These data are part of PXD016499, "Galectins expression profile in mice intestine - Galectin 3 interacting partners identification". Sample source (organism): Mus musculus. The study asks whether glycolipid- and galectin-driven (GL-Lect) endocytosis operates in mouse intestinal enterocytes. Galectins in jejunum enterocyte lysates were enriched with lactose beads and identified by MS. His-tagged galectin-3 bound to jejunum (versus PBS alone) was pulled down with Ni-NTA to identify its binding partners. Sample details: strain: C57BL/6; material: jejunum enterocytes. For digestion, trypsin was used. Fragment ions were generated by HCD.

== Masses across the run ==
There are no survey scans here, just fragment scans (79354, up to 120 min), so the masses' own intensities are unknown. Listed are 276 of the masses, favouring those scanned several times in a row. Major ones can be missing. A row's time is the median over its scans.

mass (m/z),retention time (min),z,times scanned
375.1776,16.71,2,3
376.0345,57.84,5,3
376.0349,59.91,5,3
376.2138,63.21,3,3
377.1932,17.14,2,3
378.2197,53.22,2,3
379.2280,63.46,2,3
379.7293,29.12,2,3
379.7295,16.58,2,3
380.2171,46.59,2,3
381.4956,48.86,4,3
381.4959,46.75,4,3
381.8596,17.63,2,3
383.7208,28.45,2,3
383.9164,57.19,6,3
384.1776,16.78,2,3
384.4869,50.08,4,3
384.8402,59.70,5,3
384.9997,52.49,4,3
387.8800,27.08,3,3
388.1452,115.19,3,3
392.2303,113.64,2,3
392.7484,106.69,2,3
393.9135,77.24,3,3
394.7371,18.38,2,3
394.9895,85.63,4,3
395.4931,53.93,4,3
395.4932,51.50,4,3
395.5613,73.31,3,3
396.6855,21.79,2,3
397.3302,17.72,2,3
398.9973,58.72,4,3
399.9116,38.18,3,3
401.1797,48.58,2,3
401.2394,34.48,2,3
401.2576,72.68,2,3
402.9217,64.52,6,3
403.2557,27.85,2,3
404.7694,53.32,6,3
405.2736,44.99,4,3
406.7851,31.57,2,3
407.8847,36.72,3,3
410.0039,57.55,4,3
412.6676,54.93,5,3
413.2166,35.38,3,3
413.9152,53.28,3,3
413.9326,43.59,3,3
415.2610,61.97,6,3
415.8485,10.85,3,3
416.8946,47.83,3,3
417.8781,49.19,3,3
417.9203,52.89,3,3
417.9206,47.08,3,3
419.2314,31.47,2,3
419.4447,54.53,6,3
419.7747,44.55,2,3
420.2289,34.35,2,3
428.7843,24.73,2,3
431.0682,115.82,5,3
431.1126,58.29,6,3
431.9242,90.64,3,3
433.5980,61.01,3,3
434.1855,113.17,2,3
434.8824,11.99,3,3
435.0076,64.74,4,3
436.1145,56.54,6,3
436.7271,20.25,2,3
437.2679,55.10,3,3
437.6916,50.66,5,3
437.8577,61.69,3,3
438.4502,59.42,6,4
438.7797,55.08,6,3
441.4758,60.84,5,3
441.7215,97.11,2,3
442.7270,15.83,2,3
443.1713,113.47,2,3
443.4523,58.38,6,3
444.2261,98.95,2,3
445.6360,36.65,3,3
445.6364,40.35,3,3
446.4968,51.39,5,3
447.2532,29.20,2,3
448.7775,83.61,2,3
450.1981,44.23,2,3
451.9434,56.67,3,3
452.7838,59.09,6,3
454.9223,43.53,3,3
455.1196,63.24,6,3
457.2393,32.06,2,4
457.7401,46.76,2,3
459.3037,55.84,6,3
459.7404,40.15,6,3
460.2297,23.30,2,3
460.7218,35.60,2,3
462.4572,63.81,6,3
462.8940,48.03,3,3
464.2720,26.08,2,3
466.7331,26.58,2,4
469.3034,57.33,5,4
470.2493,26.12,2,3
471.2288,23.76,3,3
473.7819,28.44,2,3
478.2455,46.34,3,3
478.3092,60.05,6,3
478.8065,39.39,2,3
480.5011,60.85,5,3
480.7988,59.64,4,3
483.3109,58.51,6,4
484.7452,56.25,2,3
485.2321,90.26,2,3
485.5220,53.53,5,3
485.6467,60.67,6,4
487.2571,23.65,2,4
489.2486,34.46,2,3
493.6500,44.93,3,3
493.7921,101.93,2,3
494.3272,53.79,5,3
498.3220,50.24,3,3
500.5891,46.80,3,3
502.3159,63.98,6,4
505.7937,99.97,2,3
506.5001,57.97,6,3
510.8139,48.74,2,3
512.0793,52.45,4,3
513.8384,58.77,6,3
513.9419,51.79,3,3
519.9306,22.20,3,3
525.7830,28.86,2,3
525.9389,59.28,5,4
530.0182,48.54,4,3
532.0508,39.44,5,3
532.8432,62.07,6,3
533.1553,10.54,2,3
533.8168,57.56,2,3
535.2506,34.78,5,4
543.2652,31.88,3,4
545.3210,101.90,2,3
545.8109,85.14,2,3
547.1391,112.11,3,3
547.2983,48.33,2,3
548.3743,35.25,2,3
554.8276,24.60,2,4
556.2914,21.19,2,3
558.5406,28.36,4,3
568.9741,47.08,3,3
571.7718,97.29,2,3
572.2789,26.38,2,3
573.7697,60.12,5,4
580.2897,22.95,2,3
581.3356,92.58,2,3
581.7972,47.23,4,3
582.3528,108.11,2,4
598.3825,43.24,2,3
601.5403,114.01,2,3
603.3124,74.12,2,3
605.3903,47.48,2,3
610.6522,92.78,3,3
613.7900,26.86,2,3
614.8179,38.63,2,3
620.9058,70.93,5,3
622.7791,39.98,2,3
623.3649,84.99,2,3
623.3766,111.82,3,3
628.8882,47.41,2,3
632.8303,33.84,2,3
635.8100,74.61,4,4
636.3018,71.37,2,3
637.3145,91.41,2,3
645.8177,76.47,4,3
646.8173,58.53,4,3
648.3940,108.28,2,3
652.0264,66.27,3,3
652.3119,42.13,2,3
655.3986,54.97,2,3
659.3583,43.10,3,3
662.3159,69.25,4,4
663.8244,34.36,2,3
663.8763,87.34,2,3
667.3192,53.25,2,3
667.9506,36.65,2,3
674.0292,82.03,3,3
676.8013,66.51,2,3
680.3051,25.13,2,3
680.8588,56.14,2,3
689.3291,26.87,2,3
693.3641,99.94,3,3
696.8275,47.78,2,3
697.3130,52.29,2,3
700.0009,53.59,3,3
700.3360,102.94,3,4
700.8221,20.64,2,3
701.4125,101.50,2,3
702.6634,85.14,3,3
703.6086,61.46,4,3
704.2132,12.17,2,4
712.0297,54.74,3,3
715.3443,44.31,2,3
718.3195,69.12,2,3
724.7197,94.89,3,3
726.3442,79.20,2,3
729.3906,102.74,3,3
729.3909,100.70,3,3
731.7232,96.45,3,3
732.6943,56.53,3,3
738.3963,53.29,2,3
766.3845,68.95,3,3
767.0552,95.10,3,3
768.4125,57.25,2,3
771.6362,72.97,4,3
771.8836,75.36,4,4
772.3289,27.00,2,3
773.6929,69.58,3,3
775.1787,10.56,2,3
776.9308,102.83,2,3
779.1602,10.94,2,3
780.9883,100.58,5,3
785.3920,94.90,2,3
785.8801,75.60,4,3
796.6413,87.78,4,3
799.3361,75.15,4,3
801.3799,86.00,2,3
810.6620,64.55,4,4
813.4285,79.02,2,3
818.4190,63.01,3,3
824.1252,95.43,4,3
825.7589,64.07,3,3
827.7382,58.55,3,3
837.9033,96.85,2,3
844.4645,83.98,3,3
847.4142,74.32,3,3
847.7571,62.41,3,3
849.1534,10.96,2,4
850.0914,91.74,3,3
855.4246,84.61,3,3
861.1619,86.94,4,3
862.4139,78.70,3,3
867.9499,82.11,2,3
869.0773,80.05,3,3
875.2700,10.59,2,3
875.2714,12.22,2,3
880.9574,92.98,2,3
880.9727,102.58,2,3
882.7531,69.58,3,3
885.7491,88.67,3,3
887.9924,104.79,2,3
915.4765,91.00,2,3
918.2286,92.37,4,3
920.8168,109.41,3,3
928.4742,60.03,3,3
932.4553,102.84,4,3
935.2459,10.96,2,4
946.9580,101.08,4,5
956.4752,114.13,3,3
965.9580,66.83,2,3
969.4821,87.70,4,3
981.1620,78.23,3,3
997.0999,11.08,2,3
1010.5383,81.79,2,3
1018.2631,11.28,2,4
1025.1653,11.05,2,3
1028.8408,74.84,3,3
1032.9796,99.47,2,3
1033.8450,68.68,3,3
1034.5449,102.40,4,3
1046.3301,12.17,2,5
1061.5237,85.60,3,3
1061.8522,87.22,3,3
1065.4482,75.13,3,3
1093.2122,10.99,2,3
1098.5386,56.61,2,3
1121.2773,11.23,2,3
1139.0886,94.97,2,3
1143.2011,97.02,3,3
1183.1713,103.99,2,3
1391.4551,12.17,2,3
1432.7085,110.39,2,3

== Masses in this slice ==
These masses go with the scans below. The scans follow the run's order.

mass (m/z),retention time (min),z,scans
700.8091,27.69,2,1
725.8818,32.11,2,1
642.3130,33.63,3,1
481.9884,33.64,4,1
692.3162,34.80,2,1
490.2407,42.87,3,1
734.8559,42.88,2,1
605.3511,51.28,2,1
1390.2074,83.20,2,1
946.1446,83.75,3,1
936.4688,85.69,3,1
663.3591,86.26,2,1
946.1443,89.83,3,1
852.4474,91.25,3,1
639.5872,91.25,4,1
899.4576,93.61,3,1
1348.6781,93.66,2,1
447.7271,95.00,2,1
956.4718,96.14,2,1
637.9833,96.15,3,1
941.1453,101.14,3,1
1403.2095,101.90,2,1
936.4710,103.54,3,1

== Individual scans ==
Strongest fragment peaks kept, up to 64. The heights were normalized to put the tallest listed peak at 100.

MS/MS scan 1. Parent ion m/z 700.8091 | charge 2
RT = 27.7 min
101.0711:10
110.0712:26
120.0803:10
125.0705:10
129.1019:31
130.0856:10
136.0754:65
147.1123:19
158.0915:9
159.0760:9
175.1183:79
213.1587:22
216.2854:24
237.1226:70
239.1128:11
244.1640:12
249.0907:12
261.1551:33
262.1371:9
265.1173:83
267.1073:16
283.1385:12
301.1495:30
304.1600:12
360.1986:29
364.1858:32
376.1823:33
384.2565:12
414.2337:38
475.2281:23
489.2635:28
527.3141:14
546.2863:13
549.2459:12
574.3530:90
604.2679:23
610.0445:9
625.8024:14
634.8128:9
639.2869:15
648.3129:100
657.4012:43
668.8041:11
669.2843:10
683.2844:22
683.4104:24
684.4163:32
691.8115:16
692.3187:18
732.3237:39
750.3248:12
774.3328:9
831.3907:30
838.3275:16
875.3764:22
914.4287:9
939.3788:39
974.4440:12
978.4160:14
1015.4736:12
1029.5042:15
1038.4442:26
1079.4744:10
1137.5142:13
Best hit: TGYTM[Oxidation]VQEN[Deamidated]GQR 0.98
Matched peaks: {"175.1183": "y1", "360.1986": "y3", "475.2281": "y4", "604.2679": "y5", "732.3237": "y6", "831.3907": "y7", "978.4160": "y8", "1079.4744": "y9", "159.0760": "b2", "669.2843": "b6", "158.0915": "y1-NH3", "914.4287": "y8-CH4SO", "1015.4736": "y9-CH4SO", "668.8041": "precursor-CH4SO++", "691.8115": "precursor-H2O++", "101.0711": "imm. Q", "136.0754": "imm. Y", "692.3187": "precursor-H2O++ 13C"}

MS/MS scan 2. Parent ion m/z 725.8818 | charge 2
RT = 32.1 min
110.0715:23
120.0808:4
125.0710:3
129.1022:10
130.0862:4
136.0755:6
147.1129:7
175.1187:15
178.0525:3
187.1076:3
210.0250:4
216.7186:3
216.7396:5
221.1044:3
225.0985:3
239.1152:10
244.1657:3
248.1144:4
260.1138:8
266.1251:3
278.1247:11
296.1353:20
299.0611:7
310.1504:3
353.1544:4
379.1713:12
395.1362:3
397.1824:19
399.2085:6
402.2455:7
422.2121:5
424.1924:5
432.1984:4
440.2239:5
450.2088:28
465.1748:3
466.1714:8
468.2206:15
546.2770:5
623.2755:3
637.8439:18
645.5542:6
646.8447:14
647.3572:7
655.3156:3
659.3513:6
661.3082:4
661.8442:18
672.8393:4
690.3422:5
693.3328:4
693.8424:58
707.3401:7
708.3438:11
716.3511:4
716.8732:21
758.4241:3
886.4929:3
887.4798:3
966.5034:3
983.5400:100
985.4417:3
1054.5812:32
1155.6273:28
Best hit: ASHTAPQVLFSHR 0.99
Matched peaks: {"175.1187": "y1", "399.2085": "y3", "546.2770": "y4", "758.4241": "y6", "886.4929": "y7", "983.5400": "y8", "1054.5812": "y9", "1155.6273": "y10", "646.8447": "y11++", "296.1353": "b3", "397.1824": "b4", "468.2206": "b5", "693.3328": "b7", "966.5034": "y8-NH3", "637.8439": "y11-H2O++", "278.1247": "b3-H2O", "379.1713": "b4-H2O", "450.2088": "b5-H2O", "887.4798": "b9-H2O", "440.2239": "a5", "716.8732": "precursor-H2O++", "221.1044": "int. HT-H2O", "225.0985": "int. SH", "239.1152": "int. HT", "310.1504": "int. HTA", "110.0715": "imm. H", "120.0808": "imm. F"}

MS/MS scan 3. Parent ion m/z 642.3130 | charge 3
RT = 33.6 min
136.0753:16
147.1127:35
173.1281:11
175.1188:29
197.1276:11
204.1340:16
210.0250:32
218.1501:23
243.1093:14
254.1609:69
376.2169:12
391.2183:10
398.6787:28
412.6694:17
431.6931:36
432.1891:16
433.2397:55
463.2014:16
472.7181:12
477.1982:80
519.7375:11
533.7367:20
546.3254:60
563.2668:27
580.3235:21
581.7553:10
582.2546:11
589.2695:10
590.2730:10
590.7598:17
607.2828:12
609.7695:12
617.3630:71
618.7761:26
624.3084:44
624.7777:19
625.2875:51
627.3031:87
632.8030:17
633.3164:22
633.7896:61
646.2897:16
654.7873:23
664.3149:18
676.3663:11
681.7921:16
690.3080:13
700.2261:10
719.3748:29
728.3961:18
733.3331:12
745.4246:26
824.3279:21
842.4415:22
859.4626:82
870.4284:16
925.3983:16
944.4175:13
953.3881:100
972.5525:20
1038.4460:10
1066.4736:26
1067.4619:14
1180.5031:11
Best hit: RPHGDTC[Carbamidomethyl]EINQALGSAAK 0.99
Matched peaks: {"147.1127": "y1", "218.1501": "y2", "376.2169": "y4", "433.2397": "y5", "546.3254": "y6", "617.3630": "y7", "745.4246": "y8", "859.4626": "y9", "972.5525": "y10", "254.1609": "b2", "391.2183": "b3", "563.2668": "b5", "664.3149": "b6", "953.3881": "b8", "477.1982": "b8++", "1066.4736": "b9", "533.7367": "b9++", "1180.5031": "b10", "590.7598": "b10++", "654.7873": "b11++", "690.3080": "b12++", "728.3961": "y8-NH3", "842.4415": "y9-NH3", "581.7553": "b10-H2O++", "582.2546": "b10-NH3++", "681.7921": "b12-NH3++", "925.3983": "a8", "243.1093": "int. NQ"}

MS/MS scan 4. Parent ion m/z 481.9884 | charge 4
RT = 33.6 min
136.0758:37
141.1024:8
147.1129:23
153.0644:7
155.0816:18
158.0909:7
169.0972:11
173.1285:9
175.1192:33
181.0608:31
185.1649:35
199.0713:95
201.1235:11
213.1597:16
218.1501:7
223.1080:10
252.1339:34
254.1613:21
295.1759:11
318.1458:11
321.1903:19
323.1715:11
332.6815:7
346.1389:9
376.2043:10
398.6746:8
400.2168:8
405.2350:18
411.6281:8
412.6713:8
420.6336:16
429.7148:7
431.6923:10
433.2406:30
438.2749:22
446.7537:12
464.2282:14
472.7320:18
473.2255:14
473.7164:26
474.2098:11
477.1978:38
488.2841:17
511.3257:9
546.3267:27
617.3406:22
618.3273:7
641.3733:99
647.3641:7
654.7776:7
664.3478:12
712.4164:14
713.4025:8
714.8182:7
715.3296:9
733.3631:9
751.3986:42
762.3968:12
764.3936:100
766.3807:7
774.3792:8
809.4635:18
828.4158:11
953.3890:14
Same neutral mass as scan 3, at another charge and at about the same time. The peaks in common include that scan's b2, b8, b8++, y1, y2, y5 and y6.
Best hit: RPHGDTC[Carbamidomethyl]EINQALGSAAK 0.90
Matched peaks: {"147.1129": "y1", "218.1501": "y2", "433.2406": "y5", "546.3267": "y6", "254.1613": "b2", "953.3890": "b8", "477.1978": "b8++", "201.1235": "y2-NH3"}

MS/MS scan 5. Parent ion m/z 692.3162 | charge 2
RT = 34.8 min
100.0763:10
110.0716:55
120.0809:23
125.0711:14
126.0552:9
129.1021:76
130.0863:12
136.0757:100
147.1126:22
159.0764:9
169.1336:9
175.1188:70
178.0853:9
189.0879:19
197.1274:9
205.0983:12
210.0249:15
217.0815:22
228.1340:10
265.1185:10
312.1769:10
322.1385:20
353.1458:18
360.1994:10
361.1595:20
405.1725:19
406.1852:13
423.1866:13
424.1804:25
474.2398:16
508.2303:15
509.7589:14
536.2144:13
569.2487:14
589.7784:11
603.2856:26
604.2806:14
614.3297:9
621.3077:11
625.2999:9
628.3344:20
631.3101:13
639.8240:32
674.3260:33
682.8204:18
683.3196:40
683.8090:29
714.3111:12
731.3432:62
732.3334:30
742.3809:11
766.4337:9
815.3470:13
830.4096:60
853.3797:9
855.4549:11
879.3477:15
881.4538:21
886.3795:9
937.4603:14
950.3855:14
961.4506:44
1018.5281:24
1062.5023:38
Relative to scan 1, this peptide measures about 16.99 Da lighter. Recurring here: scan 1's b2, y1 and y3. Moved by the same mass: that scan's y8 to 961.4506, y9 to 1062.5023.
Best hit: TGYTMVQENGQR 0.90
Matched peaks: {"175.1188": "y1", "360.1994": "y3", "474.2398": "y4", "603.2856": "y5", "731.3432": "y6", "830.4096": "y7", "961.4506": "y8", "1062.5023": "y9", "159.0764": "b2", "322.1385": "b3", "423.1866": "b4", "714.3111": "y6-NH3", "604.2806": "y10-H2O++", "405.1725": "b4-H2O", "536.2144": "b5-H2O", "683.3196": "precursor-H2O++", "683.8090": "precursor-NH3++", "228.1340": "int. VQ", "265.1185": "int. YT", "136.0757": "imm. Y"}

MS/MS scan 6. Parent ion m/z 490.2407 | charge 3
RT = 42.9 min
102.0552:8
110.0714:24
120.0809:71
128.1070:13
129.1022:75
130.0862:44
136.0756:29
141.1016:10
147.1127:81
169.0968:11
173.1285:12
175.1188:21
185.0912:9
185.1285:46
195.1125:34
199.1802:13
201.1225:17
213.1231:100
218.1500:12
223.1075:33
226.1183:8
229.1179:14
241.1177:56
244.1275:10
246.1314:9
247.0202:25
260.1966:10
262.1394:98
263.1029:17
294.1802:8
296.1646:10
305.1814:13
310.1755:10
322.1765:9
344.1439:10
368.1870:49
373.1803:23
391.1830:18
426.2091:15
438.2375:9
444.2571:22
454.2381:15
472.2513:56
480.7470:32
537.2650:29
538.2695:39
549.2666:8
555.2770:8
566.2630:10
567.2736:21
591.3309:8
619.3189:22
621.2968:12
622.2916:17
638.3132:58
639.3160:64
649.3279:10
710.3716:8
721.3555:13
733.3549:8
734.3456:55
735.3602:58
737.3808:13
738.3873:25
Best hit: SREVFDPAEQYK 0.99
Matched peaks: {"147.1127": "y1", "310.1755": "y2", "438.2375": "y3", "567.2736": "y4", "638.3132": "y5", "735.3602": "y6", "368.1870": "y6++", "373.1803": "b3", "472.2513": "b4", "619.3189": "b5", "734.3456": "b6", "129.1022": "y1-H2O", "130.0862": "y1-NH3", "549.2666": "y4-H2O", "454.2381": "b4-H2O", "444.2571": "a4", "102.0552": "imm. E", "120.0809": "imm. F", "136.0756": "imm. Y"}

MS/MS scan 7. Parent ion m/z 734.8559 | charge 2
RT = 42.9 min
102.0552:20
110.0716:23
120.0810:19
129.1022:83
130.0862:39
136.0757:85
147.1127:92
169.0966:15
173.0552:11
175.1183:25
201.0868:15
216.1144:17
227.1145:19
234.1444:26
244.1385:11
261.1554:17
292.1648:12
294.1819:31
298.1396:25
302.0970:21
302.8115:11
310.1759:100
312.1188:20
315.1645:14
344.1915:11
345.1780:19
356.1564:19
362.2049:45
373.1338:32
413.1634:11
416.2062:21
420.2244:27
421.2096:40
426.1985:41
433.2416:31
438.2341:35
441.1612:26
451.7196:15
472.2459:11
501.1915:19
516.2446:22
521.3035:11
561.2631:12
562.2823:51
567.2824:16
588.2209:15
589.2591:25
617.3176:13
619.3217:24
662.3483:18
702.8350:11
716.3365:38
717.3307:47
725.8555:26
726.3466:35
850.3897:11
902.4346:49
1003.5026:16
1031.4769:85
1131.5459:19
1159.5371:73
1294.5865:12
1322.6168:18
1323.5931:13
The same neutral mass as scan 6, in a different charge state and at about the same time. Recurring here: that scan's b4, b5, y1, y2, y3 and y4.
Best hit: SREVFDPAEQYK 0.99
Matched peaks: {"147.1127": "y1", "310.1759": "y2", "438.2341": "y3", "567.2824": "y4", "850.3897": "y7", "244.1385": "b2", "472.2459": "b4", "619.3217": "b5", "416.2062": "b7++", "902.4346": "b8", "451.7196": "b8++", "1031.4769": "b9", "516.2446": "b9++", "1159.5371": "b10", "1322.6168": "b11", "129.1022": "y1-H2O", "130.0862": "y1-NH3", "292.1648": "y2-H2O", "420.2244": "y3-H2O", "421.2096": "y3-NH3", "227.1145": "b2-NH3", "356.1564": "b3-NH3", "716.3365": "b6-H2O", "717.3307": "b6-NH3", "1131.5459": "a10", "725.8555": "precursor-H2O++", "726.3466": "precursor-NH3++", "169.0966": "int. PA", "201.0868": "int. AE", "298.1396": "int. PAE", "413.1634": "int. DPAE", "426.1985": "int. PAEQ", "589.2591": "int. PAEQY", "102.0552": "imm. E", "120.0810": "imm. F", "136.0757": "imm. Y"}

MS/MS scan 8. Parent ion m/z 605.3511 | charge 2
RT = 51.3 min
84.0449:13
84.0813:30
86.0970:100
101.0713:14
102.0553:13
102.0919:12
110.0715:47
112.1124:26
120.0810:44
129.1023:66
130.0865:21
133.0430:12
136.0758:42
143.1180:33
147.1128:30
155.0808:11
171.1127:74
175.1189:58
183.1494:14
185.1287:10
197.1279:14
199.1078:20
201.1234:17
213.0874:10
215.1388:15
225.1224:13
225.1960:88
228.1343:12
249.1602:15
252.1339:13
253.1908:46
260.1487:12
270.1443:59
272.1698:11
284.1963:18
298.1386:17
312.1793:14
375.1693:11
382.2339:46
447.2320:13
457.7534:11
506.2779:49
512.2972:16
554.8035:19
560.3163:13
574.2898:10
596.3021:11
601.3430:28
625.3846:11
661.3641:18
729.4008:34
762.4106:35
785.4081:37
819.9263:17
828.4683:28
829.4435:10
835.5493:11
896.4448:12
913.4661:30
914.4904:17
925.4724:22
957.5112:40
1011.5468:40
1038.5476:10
Best hit: [Delta:H(2)C(2)]-LLEVQGSRPGK 0.65
Matched peaks: {"147.1128": "y1", "601.3430": "y6", "729.4008": "y7", "828.4683": "y8", "957.5112": "y9", "253.1908": "b2", "382.2339": "b3", "129.1023": "y1-H2O", "130.0865": "y1-NH3", "112.1124": "a1", "225.1960": "a2", "84.0449": "imm. E-H2O", "84.0813": "imm. K-NH3", "86.0970": "imm. L/I", "101.0713": "imm. Q", "102.0553": "imm. E"}

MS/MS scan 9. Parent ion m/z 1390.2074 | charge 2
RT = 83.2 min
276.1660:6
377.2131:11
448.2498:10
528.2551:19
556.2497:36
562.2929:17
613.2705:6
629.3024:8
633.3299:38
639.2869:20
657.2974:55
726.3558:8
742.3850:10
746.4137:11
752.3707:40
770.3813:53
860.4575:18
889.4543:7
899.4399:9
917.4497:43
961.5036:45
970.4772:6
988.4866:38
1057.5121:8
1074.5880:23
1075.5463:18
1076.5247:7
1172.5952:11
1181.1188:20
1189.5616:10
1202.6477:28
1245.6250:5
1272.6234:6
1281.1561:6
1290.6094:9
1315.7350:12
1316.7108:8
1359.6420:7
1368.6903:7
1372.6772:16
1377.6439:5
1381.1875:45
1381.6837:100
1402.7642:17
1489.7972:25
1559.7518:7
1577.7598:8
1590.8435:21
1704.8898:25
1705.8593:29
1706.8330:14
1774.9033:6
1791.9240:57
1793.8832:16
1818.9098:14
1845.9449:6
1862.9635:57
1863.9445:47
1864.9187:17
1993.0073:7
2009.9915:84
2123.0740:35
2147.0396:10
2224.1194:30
Best hit: FAAEHTIFASNTSSLQITNIANATTR 0.99
Matched peaks: {"276.1660": "y2", "377.2131": "y3", "448.2498": "y4", "562.2929": "y5", "633.3299": "y6", "746.4137": "y7", "860.4575": "y8", "961.5036": "y9", "1074.5880": "y10", "1202.6477": "y11", "1315.7350": "y12", "1402.7642": "y13", "1489.7972": "y14", "1590.8435": "y15", "1704.8898": "y16", "1791.9240": "y17", "1862.9635": "y18", "1181.1188": "y22++", "1245.6250": "y23++", "1281.1561": "y24++", "556.2497": "b5", "657.2974": "b6", "770.3813": "b7", "917.4497": "b8", "988.4866": "b9", "1189.5616": "b11", "1290.6094": "b12", "1377.6439": "b13", "1577.7598": "b15", "1818.9098": "b17", "1774.9033": "y17-NH3", "1993.0073": "y19-NH3", "1172.5952": "y22-NH3++", "639.2869": "b6-H2O", "752.3707": "b7-H2O", "899.4399": "b8-H2O", "970.4772": "b9-H2O", "1057.5121": "b10-H2O", "1359.6420": "b13-H2O", "1559.7518": "b15-H2O", "528.2551": "a5", "629.3024": "a6", "742.3850": "a7", "889.4543": "a8", "1381.1875": "precursor-H2O++", "1381.6837": "precursor-NH3++"}

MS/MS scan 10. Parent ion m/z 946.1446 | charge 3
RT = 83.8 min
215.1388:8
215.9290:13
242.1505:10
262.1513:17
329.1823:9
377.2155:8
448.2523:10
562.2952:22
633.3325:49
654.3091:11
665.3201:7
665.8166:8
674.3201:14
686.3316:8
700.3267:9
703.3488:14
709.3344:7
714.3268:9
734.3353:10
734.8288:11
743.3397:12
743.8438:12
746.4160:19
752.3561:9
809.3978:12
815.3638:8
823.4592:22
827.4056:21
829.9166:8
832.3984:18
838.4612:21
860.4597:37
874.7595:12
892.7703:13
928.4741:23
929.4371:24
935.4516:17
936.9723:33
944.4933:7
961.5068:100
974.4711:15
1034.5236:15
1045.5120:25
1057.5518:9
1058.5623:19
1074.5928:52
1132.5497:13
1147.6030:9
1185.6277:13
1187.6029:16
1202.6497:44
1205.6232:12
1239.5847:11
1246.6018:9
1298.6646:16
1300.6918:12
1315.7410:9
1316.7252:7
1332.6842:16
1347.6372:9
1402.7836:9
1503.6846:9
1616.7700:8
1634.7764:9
Best hit: [Carbamidomethyl]-FAAEHTIFASNTSSLQITNIANATTR 0.25 or FAAEH[Carbamidomethyl]TIFASNTSSLQITNIANATTR 0.25 or FAAE[Carbamidomethyl]HTIFASNTSSLQITNIANATTR 0.20
Same sequence; the site is what is uncertain.
Matched peaks (top candidate): {"377.2155": "y3", "448.2523": "y4", "562.2952": "y5", "633.3325": "y6", "746.4160": "y7", "860.4597": "y8", "961.5068": "y9", "1074.5928": "y10", "1202.6497": "y11", "1315.7410": "y12", "714.3268": "b6", "827.4056": "b7", "974.4711": "b8", "1045.5120": "b9", "1132.5497": "b10", "1347.6372": "b12", "674.3201": "b12++", "1634.7764": "b15", "1185.6277": "y11-NH3", "809.3978": "b7-H2O", "665.3201": "b12-H2O++", "1503.6846": "b14-H2O", "1616.7700": "b15-H2O", "686.3316": "a6", "215.1388": "int. TI", "242.1505": "int. LQ", "329.1823": "int. SLQ", "665.8166": "b12-H2O++ 13C"}

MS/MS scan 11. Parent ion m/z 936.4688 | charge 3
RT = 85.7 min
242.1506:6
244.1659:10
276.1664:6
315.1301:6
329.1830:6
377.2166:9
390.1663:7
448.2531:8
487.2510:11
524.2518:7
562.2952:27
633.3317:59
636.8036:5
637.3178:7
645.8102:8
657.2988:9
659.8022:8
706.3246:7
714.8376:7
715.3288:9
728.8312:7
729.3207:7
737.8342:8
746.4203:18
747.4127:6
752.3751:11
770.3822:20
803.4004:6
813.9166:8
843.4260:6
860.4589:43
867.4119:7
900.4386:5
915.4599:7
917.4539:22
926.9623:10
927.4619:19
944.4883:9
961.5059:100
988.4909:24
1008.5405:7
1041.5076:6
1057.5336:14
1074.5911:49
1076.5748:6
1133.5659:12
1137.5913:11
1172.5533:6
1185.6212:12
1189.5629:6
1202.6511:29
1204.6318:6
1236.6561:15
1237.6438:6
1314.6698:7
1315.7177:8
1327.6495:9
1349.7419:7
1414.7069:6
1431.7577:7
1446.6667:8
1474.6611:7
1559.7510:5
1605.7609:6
Best hit: FAAEHTIFASNTSS[Formyl]LQITNIANATTR 0.40 or FAAEHTIFASNTS[Formyl]SLQITNIANATTR 0.40
Same sequence; the site is what is uncertain.
Matched peaks (top candidate): {"276.1664": "y2", "377.2166": "y3", "448.2531": "y4", "562.2952": "y5", "633.3317": "y6", "746.4203": "y7", "860.4589": "y8", "961.5059": "y9", "1074.5911": "y10", "1202.6511": "y11", "657.2988": "b6", "770.3822": "b7", "917.4539": "b8", "988.4909": "b9", "1189.5629": "b11", "645.8102": "b12++", "1605.7609": "b15", "867.4119": "b16++", "843.4260": "y8-NH3", "944.4883": "y9-NH3", "1185.6212": "y11-NH3", "752.3751": "b7-H2O", "636.8036": "b12-H2O++", "1474.6611": "b14-H2O", "737.8342": "b14-H2O++", "242.1506": "int. LQ", "329.1830": "int. ITN"}

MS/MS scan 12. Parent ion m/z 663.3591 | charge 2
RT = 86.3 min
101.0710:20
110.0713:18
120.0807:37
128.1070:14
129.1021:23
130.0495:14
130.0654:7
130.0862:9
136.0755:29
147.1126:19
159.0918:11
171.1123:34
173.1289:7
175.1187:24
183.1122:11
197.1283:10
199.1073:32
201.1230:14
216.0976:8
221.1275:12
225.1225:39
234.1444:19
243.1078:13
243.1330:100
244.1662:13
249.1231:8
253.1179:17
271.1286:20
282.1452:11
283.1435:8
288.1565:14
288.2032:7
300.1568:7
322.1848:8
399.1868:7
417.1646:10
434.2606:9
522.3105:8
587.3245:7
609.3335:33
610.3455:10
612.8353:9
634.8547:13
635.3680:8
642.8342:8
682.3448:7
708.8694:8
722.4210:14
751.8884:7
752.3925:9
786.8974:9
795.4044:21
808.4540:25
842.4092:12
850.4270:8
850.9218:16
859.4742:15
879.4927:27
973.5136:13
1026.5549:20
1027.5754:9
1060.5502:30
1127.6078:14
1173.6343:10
Best hit: TPTFAGGLFSISK 0.99
Matched peaks: {"147.1126": "y1", "234.1444": "y2", "434.2606": "y4", "808.4540": "y8", "879.4927": "y9", "1026.5549": "y10", "1127.6078": "y11", "612.8353": "y12++", "199.1073": "b2", "300.1568": "b3", "129.1021": "y1-H2O", "130.0862": "y1-NH3", "282.1452": "b3-H2O", "171.1123": "a2", "288.1565": "int. SIS", "120.0807": "imm. F"}

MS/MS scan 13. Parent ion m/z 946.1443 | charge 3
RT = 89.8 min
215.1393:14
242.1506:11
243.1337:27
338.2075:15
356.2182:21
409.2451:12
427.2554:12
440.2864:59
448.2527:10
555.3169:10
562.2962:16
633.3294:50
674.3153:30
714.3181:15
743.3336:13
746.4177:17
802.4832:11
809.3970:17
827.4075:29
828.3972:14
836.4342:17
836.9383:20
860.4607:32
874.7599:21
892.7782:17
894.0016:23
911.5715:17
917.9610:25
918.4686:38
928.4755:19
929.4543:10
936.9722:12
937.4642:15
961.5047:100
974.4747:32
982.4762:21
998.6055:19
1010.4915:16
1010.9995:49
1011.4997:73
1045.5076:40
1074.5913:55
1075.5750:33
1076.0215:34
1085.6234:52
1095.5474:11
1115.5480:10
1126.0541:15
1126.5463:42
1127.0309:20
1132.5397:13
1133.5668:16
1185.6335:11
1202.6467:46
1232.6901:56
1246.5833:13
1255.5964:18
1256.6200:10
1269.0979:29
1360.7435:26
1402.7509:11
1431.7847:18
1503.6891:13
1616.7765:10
Best hit: FAAEH[Carbamidomethyl]TIFASNTSSLQITNIANATTR 0.25 or FAAE[Carbamidomethyl]HTIFASNTSSLQITNIANATTR 0.25 or [Carbamidomethyl]-FAAEHTIFASNTSSLQITNIANATTR 0.15
Same sequence; the site is what is uncertain.
Matched peaks (top candidate): {"448.2527": "y4", "562.2962": "y5", "633.3294": "y6", "746.4177": "y7", "860.4607": "y8", "961.5047": "y9", "1074.5913": "y10", "1202.6467": "y11", "1402.7509": "y13", "714.3181": "b6", "827.4075": "b7", "974.4747": "b8", "1045.5076": "b9", "1132.5397": "b10", "1246.5833": "b11", "674.3153": "b12++", "1185.6335": "y11-NH3", "809.3970": "b7-H2O", "1503.6891": "b14-H2O", "1616.7765": "b15-H2O", "929.4543": "b17-H2O++"}

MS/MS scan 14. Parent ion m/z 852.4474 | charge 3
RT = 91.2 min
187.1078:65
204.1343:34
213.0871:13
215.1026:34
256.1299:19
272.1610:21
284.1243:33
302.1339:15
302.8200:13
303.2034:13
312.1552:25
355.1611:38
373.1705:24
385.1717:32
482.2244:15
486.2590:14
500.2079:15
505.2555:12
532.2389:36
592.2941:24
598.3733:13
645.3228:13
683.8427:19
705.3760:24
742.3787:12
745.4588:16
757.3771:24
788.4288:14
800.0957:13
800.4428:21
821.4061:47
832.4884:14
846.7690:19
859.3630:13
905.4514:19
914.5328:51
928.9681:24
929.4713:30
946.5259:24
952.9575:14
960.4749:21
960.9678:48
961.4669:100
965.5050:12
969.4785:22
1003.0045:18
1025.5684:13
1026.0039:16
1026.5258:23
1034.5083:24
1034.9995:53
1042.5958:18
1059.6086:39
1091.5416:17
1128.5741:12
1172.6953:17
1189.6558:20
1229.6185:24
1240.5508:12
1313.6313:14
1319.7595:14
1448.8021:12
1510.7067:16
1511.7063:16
Best hit: none found

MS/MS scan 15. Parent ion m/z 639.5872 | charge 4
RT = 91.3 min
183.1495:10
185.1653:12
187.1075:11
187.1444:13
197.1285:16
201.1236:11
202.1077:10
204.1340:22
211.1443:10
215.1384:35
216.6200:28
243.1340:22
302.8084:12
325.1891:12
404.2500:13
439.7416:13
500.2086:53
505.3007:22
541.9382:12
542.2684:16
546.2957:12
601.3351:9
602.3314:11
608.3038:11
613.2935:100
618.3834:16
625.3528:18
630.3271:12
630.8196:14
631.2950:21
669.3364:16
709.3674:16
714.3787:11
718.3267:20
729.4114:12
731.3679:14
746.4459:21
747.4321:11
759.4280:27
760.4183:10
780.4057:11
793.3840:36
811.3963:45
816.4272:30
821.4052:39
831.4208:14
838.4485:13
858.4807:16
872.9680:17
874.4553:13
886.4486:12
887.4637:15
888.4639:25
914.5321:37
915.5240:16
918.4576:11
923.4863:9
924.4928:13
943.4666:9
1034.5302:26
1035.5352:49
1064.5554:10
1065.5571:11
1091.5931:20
Best hit: [Acetyl]-DRADLPTLGFTHFQPAQLTTVGK 0.80
Matched peaks: {"204.1340": "y2", "404.2500": "y4", "505.3007": "y5", "618.3834": "y6", "746.4459": "y7", "914.5321": "y9", "714.3787": "y13++", "816.4272": "y15++", "872.9680": "y16++", "923.4863": "y17++", "500.2086": "b4", "613.2935": "b5", "811.3963": "b7", "924.4928": "b8", "821.4052": "b14++", "187.1075": "y2-NH3", "729.4114": "y7-NH3", "793.3840": "b7-H2O", "183.1495": "int. LP-CO", "187.1444": "int. TL-CO", "197.1285": "int. TL-H2O", "201.1236": "int. TV", "211.1443": "int. LP", "215.1384": "int. TL"}

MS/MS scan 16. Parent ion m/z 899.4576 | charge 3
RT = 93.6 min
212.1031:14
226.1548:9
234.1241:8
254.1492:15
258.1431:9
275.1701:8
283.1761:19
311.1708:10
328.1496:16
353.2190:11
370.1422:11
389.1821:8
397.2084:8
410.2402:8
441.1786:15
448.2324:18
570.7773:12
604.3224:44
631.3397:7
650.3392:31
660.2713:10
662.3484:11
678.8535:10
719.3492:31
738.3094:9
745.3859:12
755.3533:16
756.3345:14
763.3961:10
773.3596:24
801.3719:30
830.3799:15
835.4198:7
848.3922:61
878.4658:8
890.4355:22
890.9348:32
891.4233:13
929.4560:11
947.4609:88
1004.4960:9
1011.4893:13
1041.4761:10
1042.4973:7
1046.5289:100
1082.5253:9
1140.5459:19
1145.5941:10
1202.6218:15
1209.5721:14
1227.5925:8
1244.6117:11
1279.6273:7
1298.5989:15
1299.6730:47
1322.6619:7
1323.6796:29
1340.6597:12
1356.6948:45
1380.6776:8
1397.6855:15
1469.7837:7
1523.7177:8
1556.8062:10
Best hit: IGQNC[Carbamidomethyl]SIGPNVSLGPGVVVEDGVC[Carbamidomethyl]IR 0.99
Matched peaks: {"448.2324": "y3", "604.3224": "y5", "719.3492": "y6", "848.3922": "y7", "947.4609": "y8", "1046.5289": "y9", "1145.5941": "y10", "1202.6218": "y11", "1299.6730": "y12", "650.3392": "y12++", "1356.6948": "y13", "678.8535": "y13++", "1469.7837": "y14", "1556.8062": "y15", "660.2713": "b6", "773.3596": "b7", "830.3799": "b8", "1041.4761": "b10", "1140.5459": "b11", "1340.6597": "b13", "1397.6855": "b14", "929.4560": "y8-H2O", "755.3533": "b7-H2O", "756.3345": "b7-NH3", "1209.5721": "b12-H2O", "1322.6619": "b13-H2O", "212.1031": "int. PN", "254.1492": "int. PGV", "258.1431": "int. SIG", "311.1708": "int. PNV", "353.2190": "int. PGVV"}

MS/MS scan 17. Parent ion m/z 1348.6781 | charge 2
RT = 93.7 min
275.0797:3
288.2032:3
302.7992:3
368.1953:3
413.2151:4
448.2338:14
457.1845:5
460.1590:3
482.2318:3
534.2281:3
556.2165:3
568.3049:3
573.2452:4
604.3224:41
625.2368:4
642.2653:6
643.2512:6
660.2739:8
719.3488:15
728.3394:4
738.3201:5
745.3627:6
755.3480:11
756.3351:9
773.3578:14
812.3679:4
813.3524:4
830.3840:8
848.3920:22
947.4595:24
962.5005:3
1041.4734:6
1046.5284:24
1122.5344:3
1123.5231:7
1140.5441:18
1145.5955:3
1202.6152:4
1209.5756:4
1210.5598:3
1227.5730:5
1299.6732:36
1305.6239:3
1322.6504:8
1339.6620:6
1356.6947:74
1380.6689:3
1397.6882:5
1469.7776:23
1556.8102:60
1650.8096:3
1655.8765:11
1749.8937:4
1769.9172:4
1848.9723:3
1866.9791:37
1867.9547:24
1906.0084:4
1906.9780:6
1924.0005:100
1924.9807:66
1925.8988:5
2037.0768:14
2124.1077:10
Same neutral mass as scan 16, at another charge and at about the same time. The peaks in common include that scan's y8, y9, y10, y11, y12, y13, y14 and y15.
Best hit: IGQNC[Carbamidomethyl]SIGPNVSLGPGVVVEDGVC[Carbamidomethyl]IR 0.99
Matched peaks: {"288.2032": "y2", "448.2338": "y3", "604.3224": "y5", "719.3488": "y6", "848.3920": "y7", "947.4595": "y8", "1046.5284": "y9", "1145.5955": "y10", "1202.6152": "y11", "1299.6732": "y12", "1356.6947": "y13", "1469.7776": "y14", "1556.8102": "y15", "1655.8765": "y16", "1769.9172": "y17", "1866.9791": "y18", "1924.0005": "y19", "962.5005": "y19++", "2037.0768": "y20", "2124.1077": "y21", "413.2151": "b4", "573.2452": "b5", "660.2739": "b6", "773.3578": "b7", "830.3840": "b8", "1041.4734": "b10", "1140.5441": "b11", "1227.5730": "b12", "1397.6882": "b14", "1650.8096": "b17", "1749.8937": "b18", "1848.9723": "b19", "1906.9780": "y19-NH3", "556.2165": "b5-NH3", "642.2653": "b6-H2O", "643.2512": "b6-NH3", "755.3480": "b7-H2O", "756.3351": "b7-NH3", "812.3679": "b8-H2O", "813.3524": "b8-NH3", "1122.5344": "b11-H2O", "1123.5231": "b11-NH3", "1209.5756": "b12-H2O", "1210.5598": "b12-NH3", "1322.6504": "b13-H2O", "1380.6689": "b14-NH3", "745.3627": "a7", "1339.6620": "precursor-H2O++", "275.0797": "int. NC[Carbamidomethyl]", "368.1953": "int. GPNV", "460.1590": "int. GQNC[Carbamidomethyl]", "568.3049": "int. PNVSLG"}

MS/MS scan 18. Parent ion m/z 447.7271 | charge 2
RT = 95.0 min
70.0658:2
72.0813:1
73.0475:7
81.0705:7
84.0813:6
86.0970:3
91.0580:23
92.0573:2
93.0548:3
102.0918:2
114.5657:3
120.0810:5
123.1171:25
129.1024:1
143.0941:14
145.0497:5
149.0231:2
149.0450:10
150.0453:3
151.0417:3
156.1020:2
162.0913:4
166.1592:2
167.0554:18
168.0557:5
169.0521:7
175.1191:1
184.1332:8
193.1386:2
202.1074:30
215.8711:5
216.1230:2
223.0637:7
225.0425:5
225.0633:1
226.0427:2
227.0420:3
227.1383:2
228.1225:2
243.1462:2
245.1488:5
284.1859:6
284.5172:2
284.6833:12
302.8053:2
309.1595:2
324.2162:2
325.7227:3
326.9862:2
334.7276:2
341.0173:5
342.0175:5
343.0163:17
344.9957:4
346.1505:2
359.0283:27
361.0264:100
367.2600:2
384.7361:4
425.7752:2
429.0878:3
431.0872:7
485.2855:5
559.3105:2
Best hit: no peptide assigned

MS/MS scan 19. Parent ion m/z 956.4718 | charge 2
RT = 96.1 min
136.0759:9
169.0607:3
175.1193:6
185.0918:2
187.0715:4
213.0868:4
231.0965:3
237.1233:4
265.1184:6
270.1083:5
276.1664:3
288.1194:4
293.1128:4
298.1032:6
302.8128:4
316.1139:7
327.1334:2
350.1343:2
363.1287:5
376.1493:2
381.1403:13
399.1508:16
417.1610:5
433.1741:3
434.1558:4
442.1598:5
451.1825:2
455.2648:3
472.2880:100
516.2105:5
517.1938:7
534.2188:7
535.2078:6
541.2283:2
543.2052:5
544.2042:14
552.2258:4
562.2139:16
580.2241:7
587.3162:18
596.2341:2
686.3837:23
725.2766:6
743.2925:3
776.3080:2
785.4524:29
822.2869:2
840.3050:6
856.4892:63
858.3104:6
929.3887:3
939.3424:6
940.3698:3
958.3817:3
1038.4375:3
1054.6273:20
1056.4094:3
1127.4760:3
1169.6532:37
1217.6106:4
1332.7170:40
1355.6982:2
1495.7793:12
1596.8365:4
Best hit: EGETYYDVVAVVDPVTR 0.99
Matched peaks: {"175.1193": "y1", "276.1664": "y2", "472.2880": "y4", "587.3162": "y5", "686.3837": "y6", "785.4524": "y7", "856.4892": "y8", "1054.6273": "y10", "1169.6532": "y11", "1332.7170": "y12", "1495.7793": "y13", "1596.8365": "y14", "187.0715": "b2", "316.1139": "b3", "417.1610": "b4", "580.2241": "b5", "743.2925": "b6", "858.3104": "b7", "455.2648": "y4-NH3", "169.0607": "b2-H2O", "298.1032": "b3-H2O", "399.1508": "b4-H2O", "562.2139": "b5-H2O", "725.2766": "b6-H2O", "840.3050": "b7-H2O", "1038.4375": "b9-H2O", "288.1194": "a3", "185.0918": "int. DP-CO", "213.0868": "int. DP", "231.0965": "int. ET", "237.1233": "int. TY-CO", "265.1184": "int. TY", "327.1334": "int. YY", "442.1598": "int. YYD", "451.1825": "int. GETY", "541.2283": "int. YYDV", "543.2052": "int. TYYD", "136.0759": "imm. Y"}

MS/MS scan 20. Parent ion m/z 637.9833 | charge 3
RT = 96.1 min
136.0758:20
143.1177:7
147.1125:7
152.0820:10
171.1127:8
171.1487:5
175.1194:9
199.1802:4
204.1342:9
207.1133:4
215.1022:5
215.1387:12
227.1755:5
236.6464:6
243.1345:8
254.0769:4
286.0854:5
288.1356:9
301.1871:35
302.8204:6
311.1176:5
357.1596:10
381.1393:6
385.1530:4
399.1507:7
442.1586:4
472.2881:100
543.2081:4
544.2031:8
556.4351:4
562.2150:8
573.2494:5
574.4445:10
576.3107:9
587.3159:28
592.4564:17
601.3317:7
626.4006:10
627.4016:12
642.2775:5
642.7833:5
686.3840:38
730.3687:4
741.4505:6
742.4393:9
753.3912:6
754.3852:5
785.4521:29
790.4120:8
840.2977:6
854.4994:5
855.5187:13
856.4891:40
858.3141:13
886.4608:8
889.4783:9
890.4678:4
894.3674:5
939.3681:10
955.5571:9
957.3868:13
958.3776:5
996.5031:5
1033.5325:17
Same neutral mass as scan 19, in a different charge state and at about the same time. Shared peaks include that scan's b7, y1, y4, y5, y6, y7 and y8.
Best hit: EGETYYDVVAVVDPVTR 0.99
Matched peaks: {"175.1194": "y1", "472.2881": "y4", "236.6464": "y4++", "587.3159": "y5", "686.3840": "y6", "785.4521": "y7", "856.4891": "y8", "955.5571": "y9", "858.3141": "b7", "957.3868": "b8", "790.4120": "y14-NH3++", "399.1507": "b4-H2O", "562.2150": "b5-H2O", "840.2977": "b7-H2O", "939.3681": "b8-H2O", "143.1177": "int. VA-CO", "171.1127": "int. VA", "215.1022": "int. DV", "442.1586": "int. YYD", "543.2081": "int. TYYD", "136.0758": "imm. Y"}

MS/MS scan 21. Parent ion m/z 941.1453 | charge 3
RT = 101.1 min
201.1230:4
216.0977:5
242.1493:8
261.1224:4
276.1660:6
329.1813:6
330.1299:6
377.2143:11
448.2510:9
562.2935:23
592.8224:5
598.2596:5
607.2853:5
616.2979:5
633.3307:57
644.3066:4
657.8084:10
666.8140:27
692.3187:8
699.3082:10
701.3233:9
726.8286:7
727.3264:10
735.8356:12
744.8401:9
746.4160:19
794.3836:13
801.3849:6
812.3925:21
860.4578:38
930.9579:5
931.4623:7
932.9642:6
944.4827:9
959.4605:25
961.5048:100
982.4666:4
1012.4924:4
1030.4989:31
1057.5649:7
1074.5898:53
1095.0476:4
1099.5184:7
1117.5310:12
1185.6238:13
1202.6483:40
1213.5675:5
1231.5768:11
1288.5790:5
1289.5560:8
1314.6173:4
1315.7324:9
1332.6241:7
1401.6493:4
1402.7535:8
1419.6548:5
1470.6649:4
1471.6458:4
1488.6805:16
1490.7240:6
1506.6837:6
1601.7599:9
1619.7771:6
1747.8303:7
Against scan 9, the neutral mass is about 42.01 Da heavier. The peaks in common include that scan's y6, y7, y8, y9, y10, y11, y12 and y13. Shifted by that mass: that scan's b5 to 598.2596, b6 to 699.3082, b7 to 812.3925, b8 to 959.4605, b9 to 1030.4989.
Best hit: [Acetyl]-FAAEHTIFASNTSSLQITNIANATTR 0.55
Matched peaks: {"276.1660": "y2", "377.2143": "y3", "448.2510": "y4", "562.2935": "y5", "633.3307": "y6", "746.4160": "y7", "860.4578": "y8", "961.5048": "y9", "1074.5898": "y10", "1202.6483": "y11", "1315.7324": "y12", "1402.7535": "y13", "261.1224": "b2", "598.2596": "b5", "699.3082": "b6", "812.3925": "b7", "959.4605": "b8", "1030.4989": "b9", "1117.5310": "b10", "1231.5768": "b11", "1332.6241": "b12", "666.8140": "b12++", "1419.6548": "b13", "1506.6837": "b14", "1619.7771": "b15", "1747.8303": "b16", "930.9579": "b17++", "1095.0476": "b20++", "944.4827": "y9-NH3", "1057.5649": "y10-NH3", "1185.6238": "y11-NH3", "592.8224": "y11-H2O++", "794.3836": "b7-H2O", "1012.4924": "b9-H2O", "1099.5184": "b10-H2O", "1213.5675": "b11-H2O", "607.2853": "b11-H2O++", "1314.6173": "b12-H2O", "657.8084": "b12-H2O++", "1401.6493": "b13-H2O", "701.3233": "b13-H2O++", "1488.6805": "b14-H2O", "744.8401": "b14-H2O++", "1601.7599": "b15-H2O", "801.3849": "b15-H2O++", "931.4623": "a8", "201.1230": "int. SL", "216.0977": "int. NT", "242.1493": "int. LQ", "329.1813": "int. SLQ"}

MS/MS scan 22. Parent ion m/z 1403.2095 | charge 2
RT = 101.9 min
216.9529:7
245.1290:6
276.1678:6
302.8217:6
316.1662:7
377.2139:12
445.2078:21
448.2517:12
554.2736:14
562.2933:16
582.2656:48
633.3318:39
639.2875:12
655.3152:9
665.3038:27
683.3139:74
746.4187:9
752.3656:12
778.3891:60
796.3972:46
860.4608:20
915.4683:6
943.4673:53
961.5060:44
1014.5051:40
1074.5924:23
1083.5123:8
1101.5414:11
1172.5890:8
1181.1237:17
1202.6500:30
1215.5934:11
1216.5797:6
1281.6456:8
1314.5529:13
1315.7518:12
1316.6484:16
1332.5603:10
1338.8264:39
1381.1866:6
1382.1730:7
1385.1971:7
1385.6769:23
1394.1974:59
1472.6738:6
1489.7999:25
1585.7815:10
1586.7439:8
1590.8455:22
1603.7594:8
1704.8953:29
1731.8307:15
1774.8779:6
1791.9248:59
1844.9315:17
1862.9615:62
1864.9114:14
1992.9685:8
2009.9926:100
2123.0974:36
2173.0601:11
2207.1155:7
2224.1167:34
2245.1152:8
Compared with scan 9, this peptide measures about 26.00 Da heavier. The peaks in common include scan 9's y11, y12, y14, y15, y16, y17, y18 and y22++. Shifted by that mass: that scan's b5 to 582.2656, b6 to 683.3139, b7 to 796.3972, b8 to 943.4673, b9 to 1014.5051.
Best hit: [Delta:H(2)C(2)]-FAAEHTIFASNTSSLQITNIANATTR 0.90
Matched peaks: {"276.1678": "y2", "377.2139": "y3", "448.2517": "y4", "562.2933": "y5", "633.3318": "y6", "746.4187": "y7", "860.4608": "y8", "961.5060": "y9", "1074.5924": "y10", "1202.6500": "y11", "1315.7518": "y12", "1489.7999": "y14", "1590.8455": "y15", "1704.8953": "y16", "1791.9248": "y17", "1862.9615": "y18", "2123.0974": "y20", "1181.1237": "y22++", "245.1290": "b2", "316.1662": "b3", "445.2078": "b4", "582.2656": "b5", "683.3139": "b6", "796.3972": "b7", "943.4673": "b8", "1014.5051": "b9", "1101.5414": "b10", "1215.5934": "b11", "1316.6484": "b12", "1603.7594": "b15", "1731.8307": "b16", "1844.9315": "b17", "2173.0601": "b20", "1774.8779": "y17-NH3", "2207.1155": "y21-NH3", "1172.5890": "y22-NH3++", "665.3038": "b6-H2O", "778.3891": "b7-H2O", "1083.5123": "b10-H2O", "1472.6738": "b14-H2O", "1585.7815": "b15-H2O", "1586.7439": "b15-NH3", "554.2736": "a5", "915.4683": "a8", "1394.1974": "precursor-H2O++"}

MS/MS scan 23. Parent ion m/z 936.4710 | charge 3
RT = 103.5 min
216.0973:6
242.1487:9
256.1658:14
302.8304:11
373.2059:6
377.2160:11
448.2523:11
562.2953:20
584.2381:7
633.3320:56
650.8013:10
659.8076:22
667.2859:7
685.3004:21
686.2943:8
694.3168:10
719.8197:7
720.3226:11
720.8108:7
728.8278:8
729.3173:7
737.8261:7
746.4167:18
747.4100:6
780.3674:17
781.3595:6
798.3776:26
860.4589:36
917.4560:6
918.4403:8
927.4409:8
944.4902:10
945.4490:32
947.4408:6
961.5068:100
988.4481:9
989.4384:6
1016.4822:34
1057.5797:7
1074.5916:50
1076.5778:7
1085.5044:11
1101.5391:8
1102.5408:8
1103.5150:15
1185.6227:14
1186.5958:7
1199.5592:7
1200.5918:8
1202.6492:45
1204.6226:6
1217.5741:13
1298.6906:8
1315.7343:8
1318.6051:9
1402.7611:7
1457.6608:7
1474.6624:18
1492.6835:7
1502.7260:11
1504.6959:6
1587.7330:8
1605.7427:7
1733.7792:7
Against scan 9, this peptide measures about 27.99 Da heavier. Recurring here: scan 9's y6, y7, y8, y9, y10, y11, y12 and y13. Shifted by that mass: that scan's b6 to 685.3004, b7 to 798.3776, b8 to 945.4490, b9 to 1016.4822, b12 to 1318.6051.
Best hit: [Formyl]-FAAEHTIFASNTSSLQITNIANATTR 0.75
Matched peaks: {"377.2160": "y3", "448.2523": "y4", "562.2953": "y5", "633.3320": "y6", "746.4167": "y7", "860.4589": "y8", "961.5068": "y9", "1074.5916": "y10", "1202.6492": "y11", "1315.7343": "y12", "1402.7611": "y13", "685.3004": "b6", "798.3776": "b7", "945.4490": "b8", "1016.4822": "b9", "1103.5150": "b10", "1318.6051": "b12", "659.8076": "b12++", "1492.6835": "b14", "1605.7427": "b15", "1185.6227": "y11-NH3", "667.2859": "b6-H2O", "780.3674": "b7-H2O", "927.4409": "b8-H2O", "1085.5044": "b10-H2O", "1199.5592": "b11-H2O", "650.8013": "b12-H2O++", "694.3168": "b13-H2O++", "1474.6624": "b14-H2O", "1587.7330": "b15-H2O", "917.4560": "a8", "216.0973": "int. NT", "242.1487": "int. LQ"}

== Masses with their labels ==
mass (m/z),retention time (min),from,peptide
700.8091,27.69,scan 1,TGYTM[Oxidation]VQEN[Deamidated]GQR
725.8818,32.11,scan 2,ASHTAPQVLFSHR
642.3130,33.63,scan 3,RPHGDTC[Carbamidomethyl]EINQALGSAAK
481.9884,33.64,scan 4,RPHGDTC[Carbamidomethyl]EINQALGSAAK
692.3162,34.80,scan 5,TGYTMVQENGQR
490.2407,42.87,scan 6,SREVFDPAEQYK
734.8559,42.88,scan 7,SREVFDPAEQYK
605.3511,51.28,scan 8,[Delta:H(2)C(2)]-LLEVQGSRPGK (uncertain)
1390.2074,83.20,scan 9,FAAEHTIFASNTSSLQITNIANATTR
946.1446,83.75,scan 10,[Carbamidomethyl]-FAAEHTIFASNTSSLQITNIANATTR (only a guess)
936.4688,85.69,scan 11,FAAEHTIFASNTSS[Formyl]LQITNIANATTR (site uncertain)
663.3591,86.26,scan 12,TPTFAGGLFSISK
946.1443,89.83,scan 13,FAAEH[Carbamidomethyl]TIFASNTSSLQITNIANATTR (only a guess)
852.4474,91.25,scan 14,unknown
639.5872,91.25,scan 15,[Acetyl]-DRADLPTLGFTHFQPAQLTTVGK (uncertain)
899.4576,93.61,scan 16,IGQNC[Carbamidomethyl]SIGPNVSLGPGVVVEDGVC[Carbamidomethyl]IR
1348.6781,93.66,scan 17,IGQNC[Carbamidomethyl]SIGPNVSLGPGVVVEDGVC[Carbamidomethyl]IR
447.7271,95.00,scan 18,unknown
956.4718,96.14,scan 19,EGETYYDVVAVVDPVTR
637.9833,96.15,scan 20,EGETYYDVVAVVDPVTR
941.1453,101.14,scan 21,[Acetyl]-FAAEHTIFASNTSSLQITNIANATTR (uncertain)
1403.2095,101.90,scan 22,[Delta:H(2)C(2)]-FAAEHTIFASNTSSLQITNIANATTR
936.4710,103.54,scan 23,[Formyl]-FAAEHTIFASNTSSLQITNIANATTR (uncertain)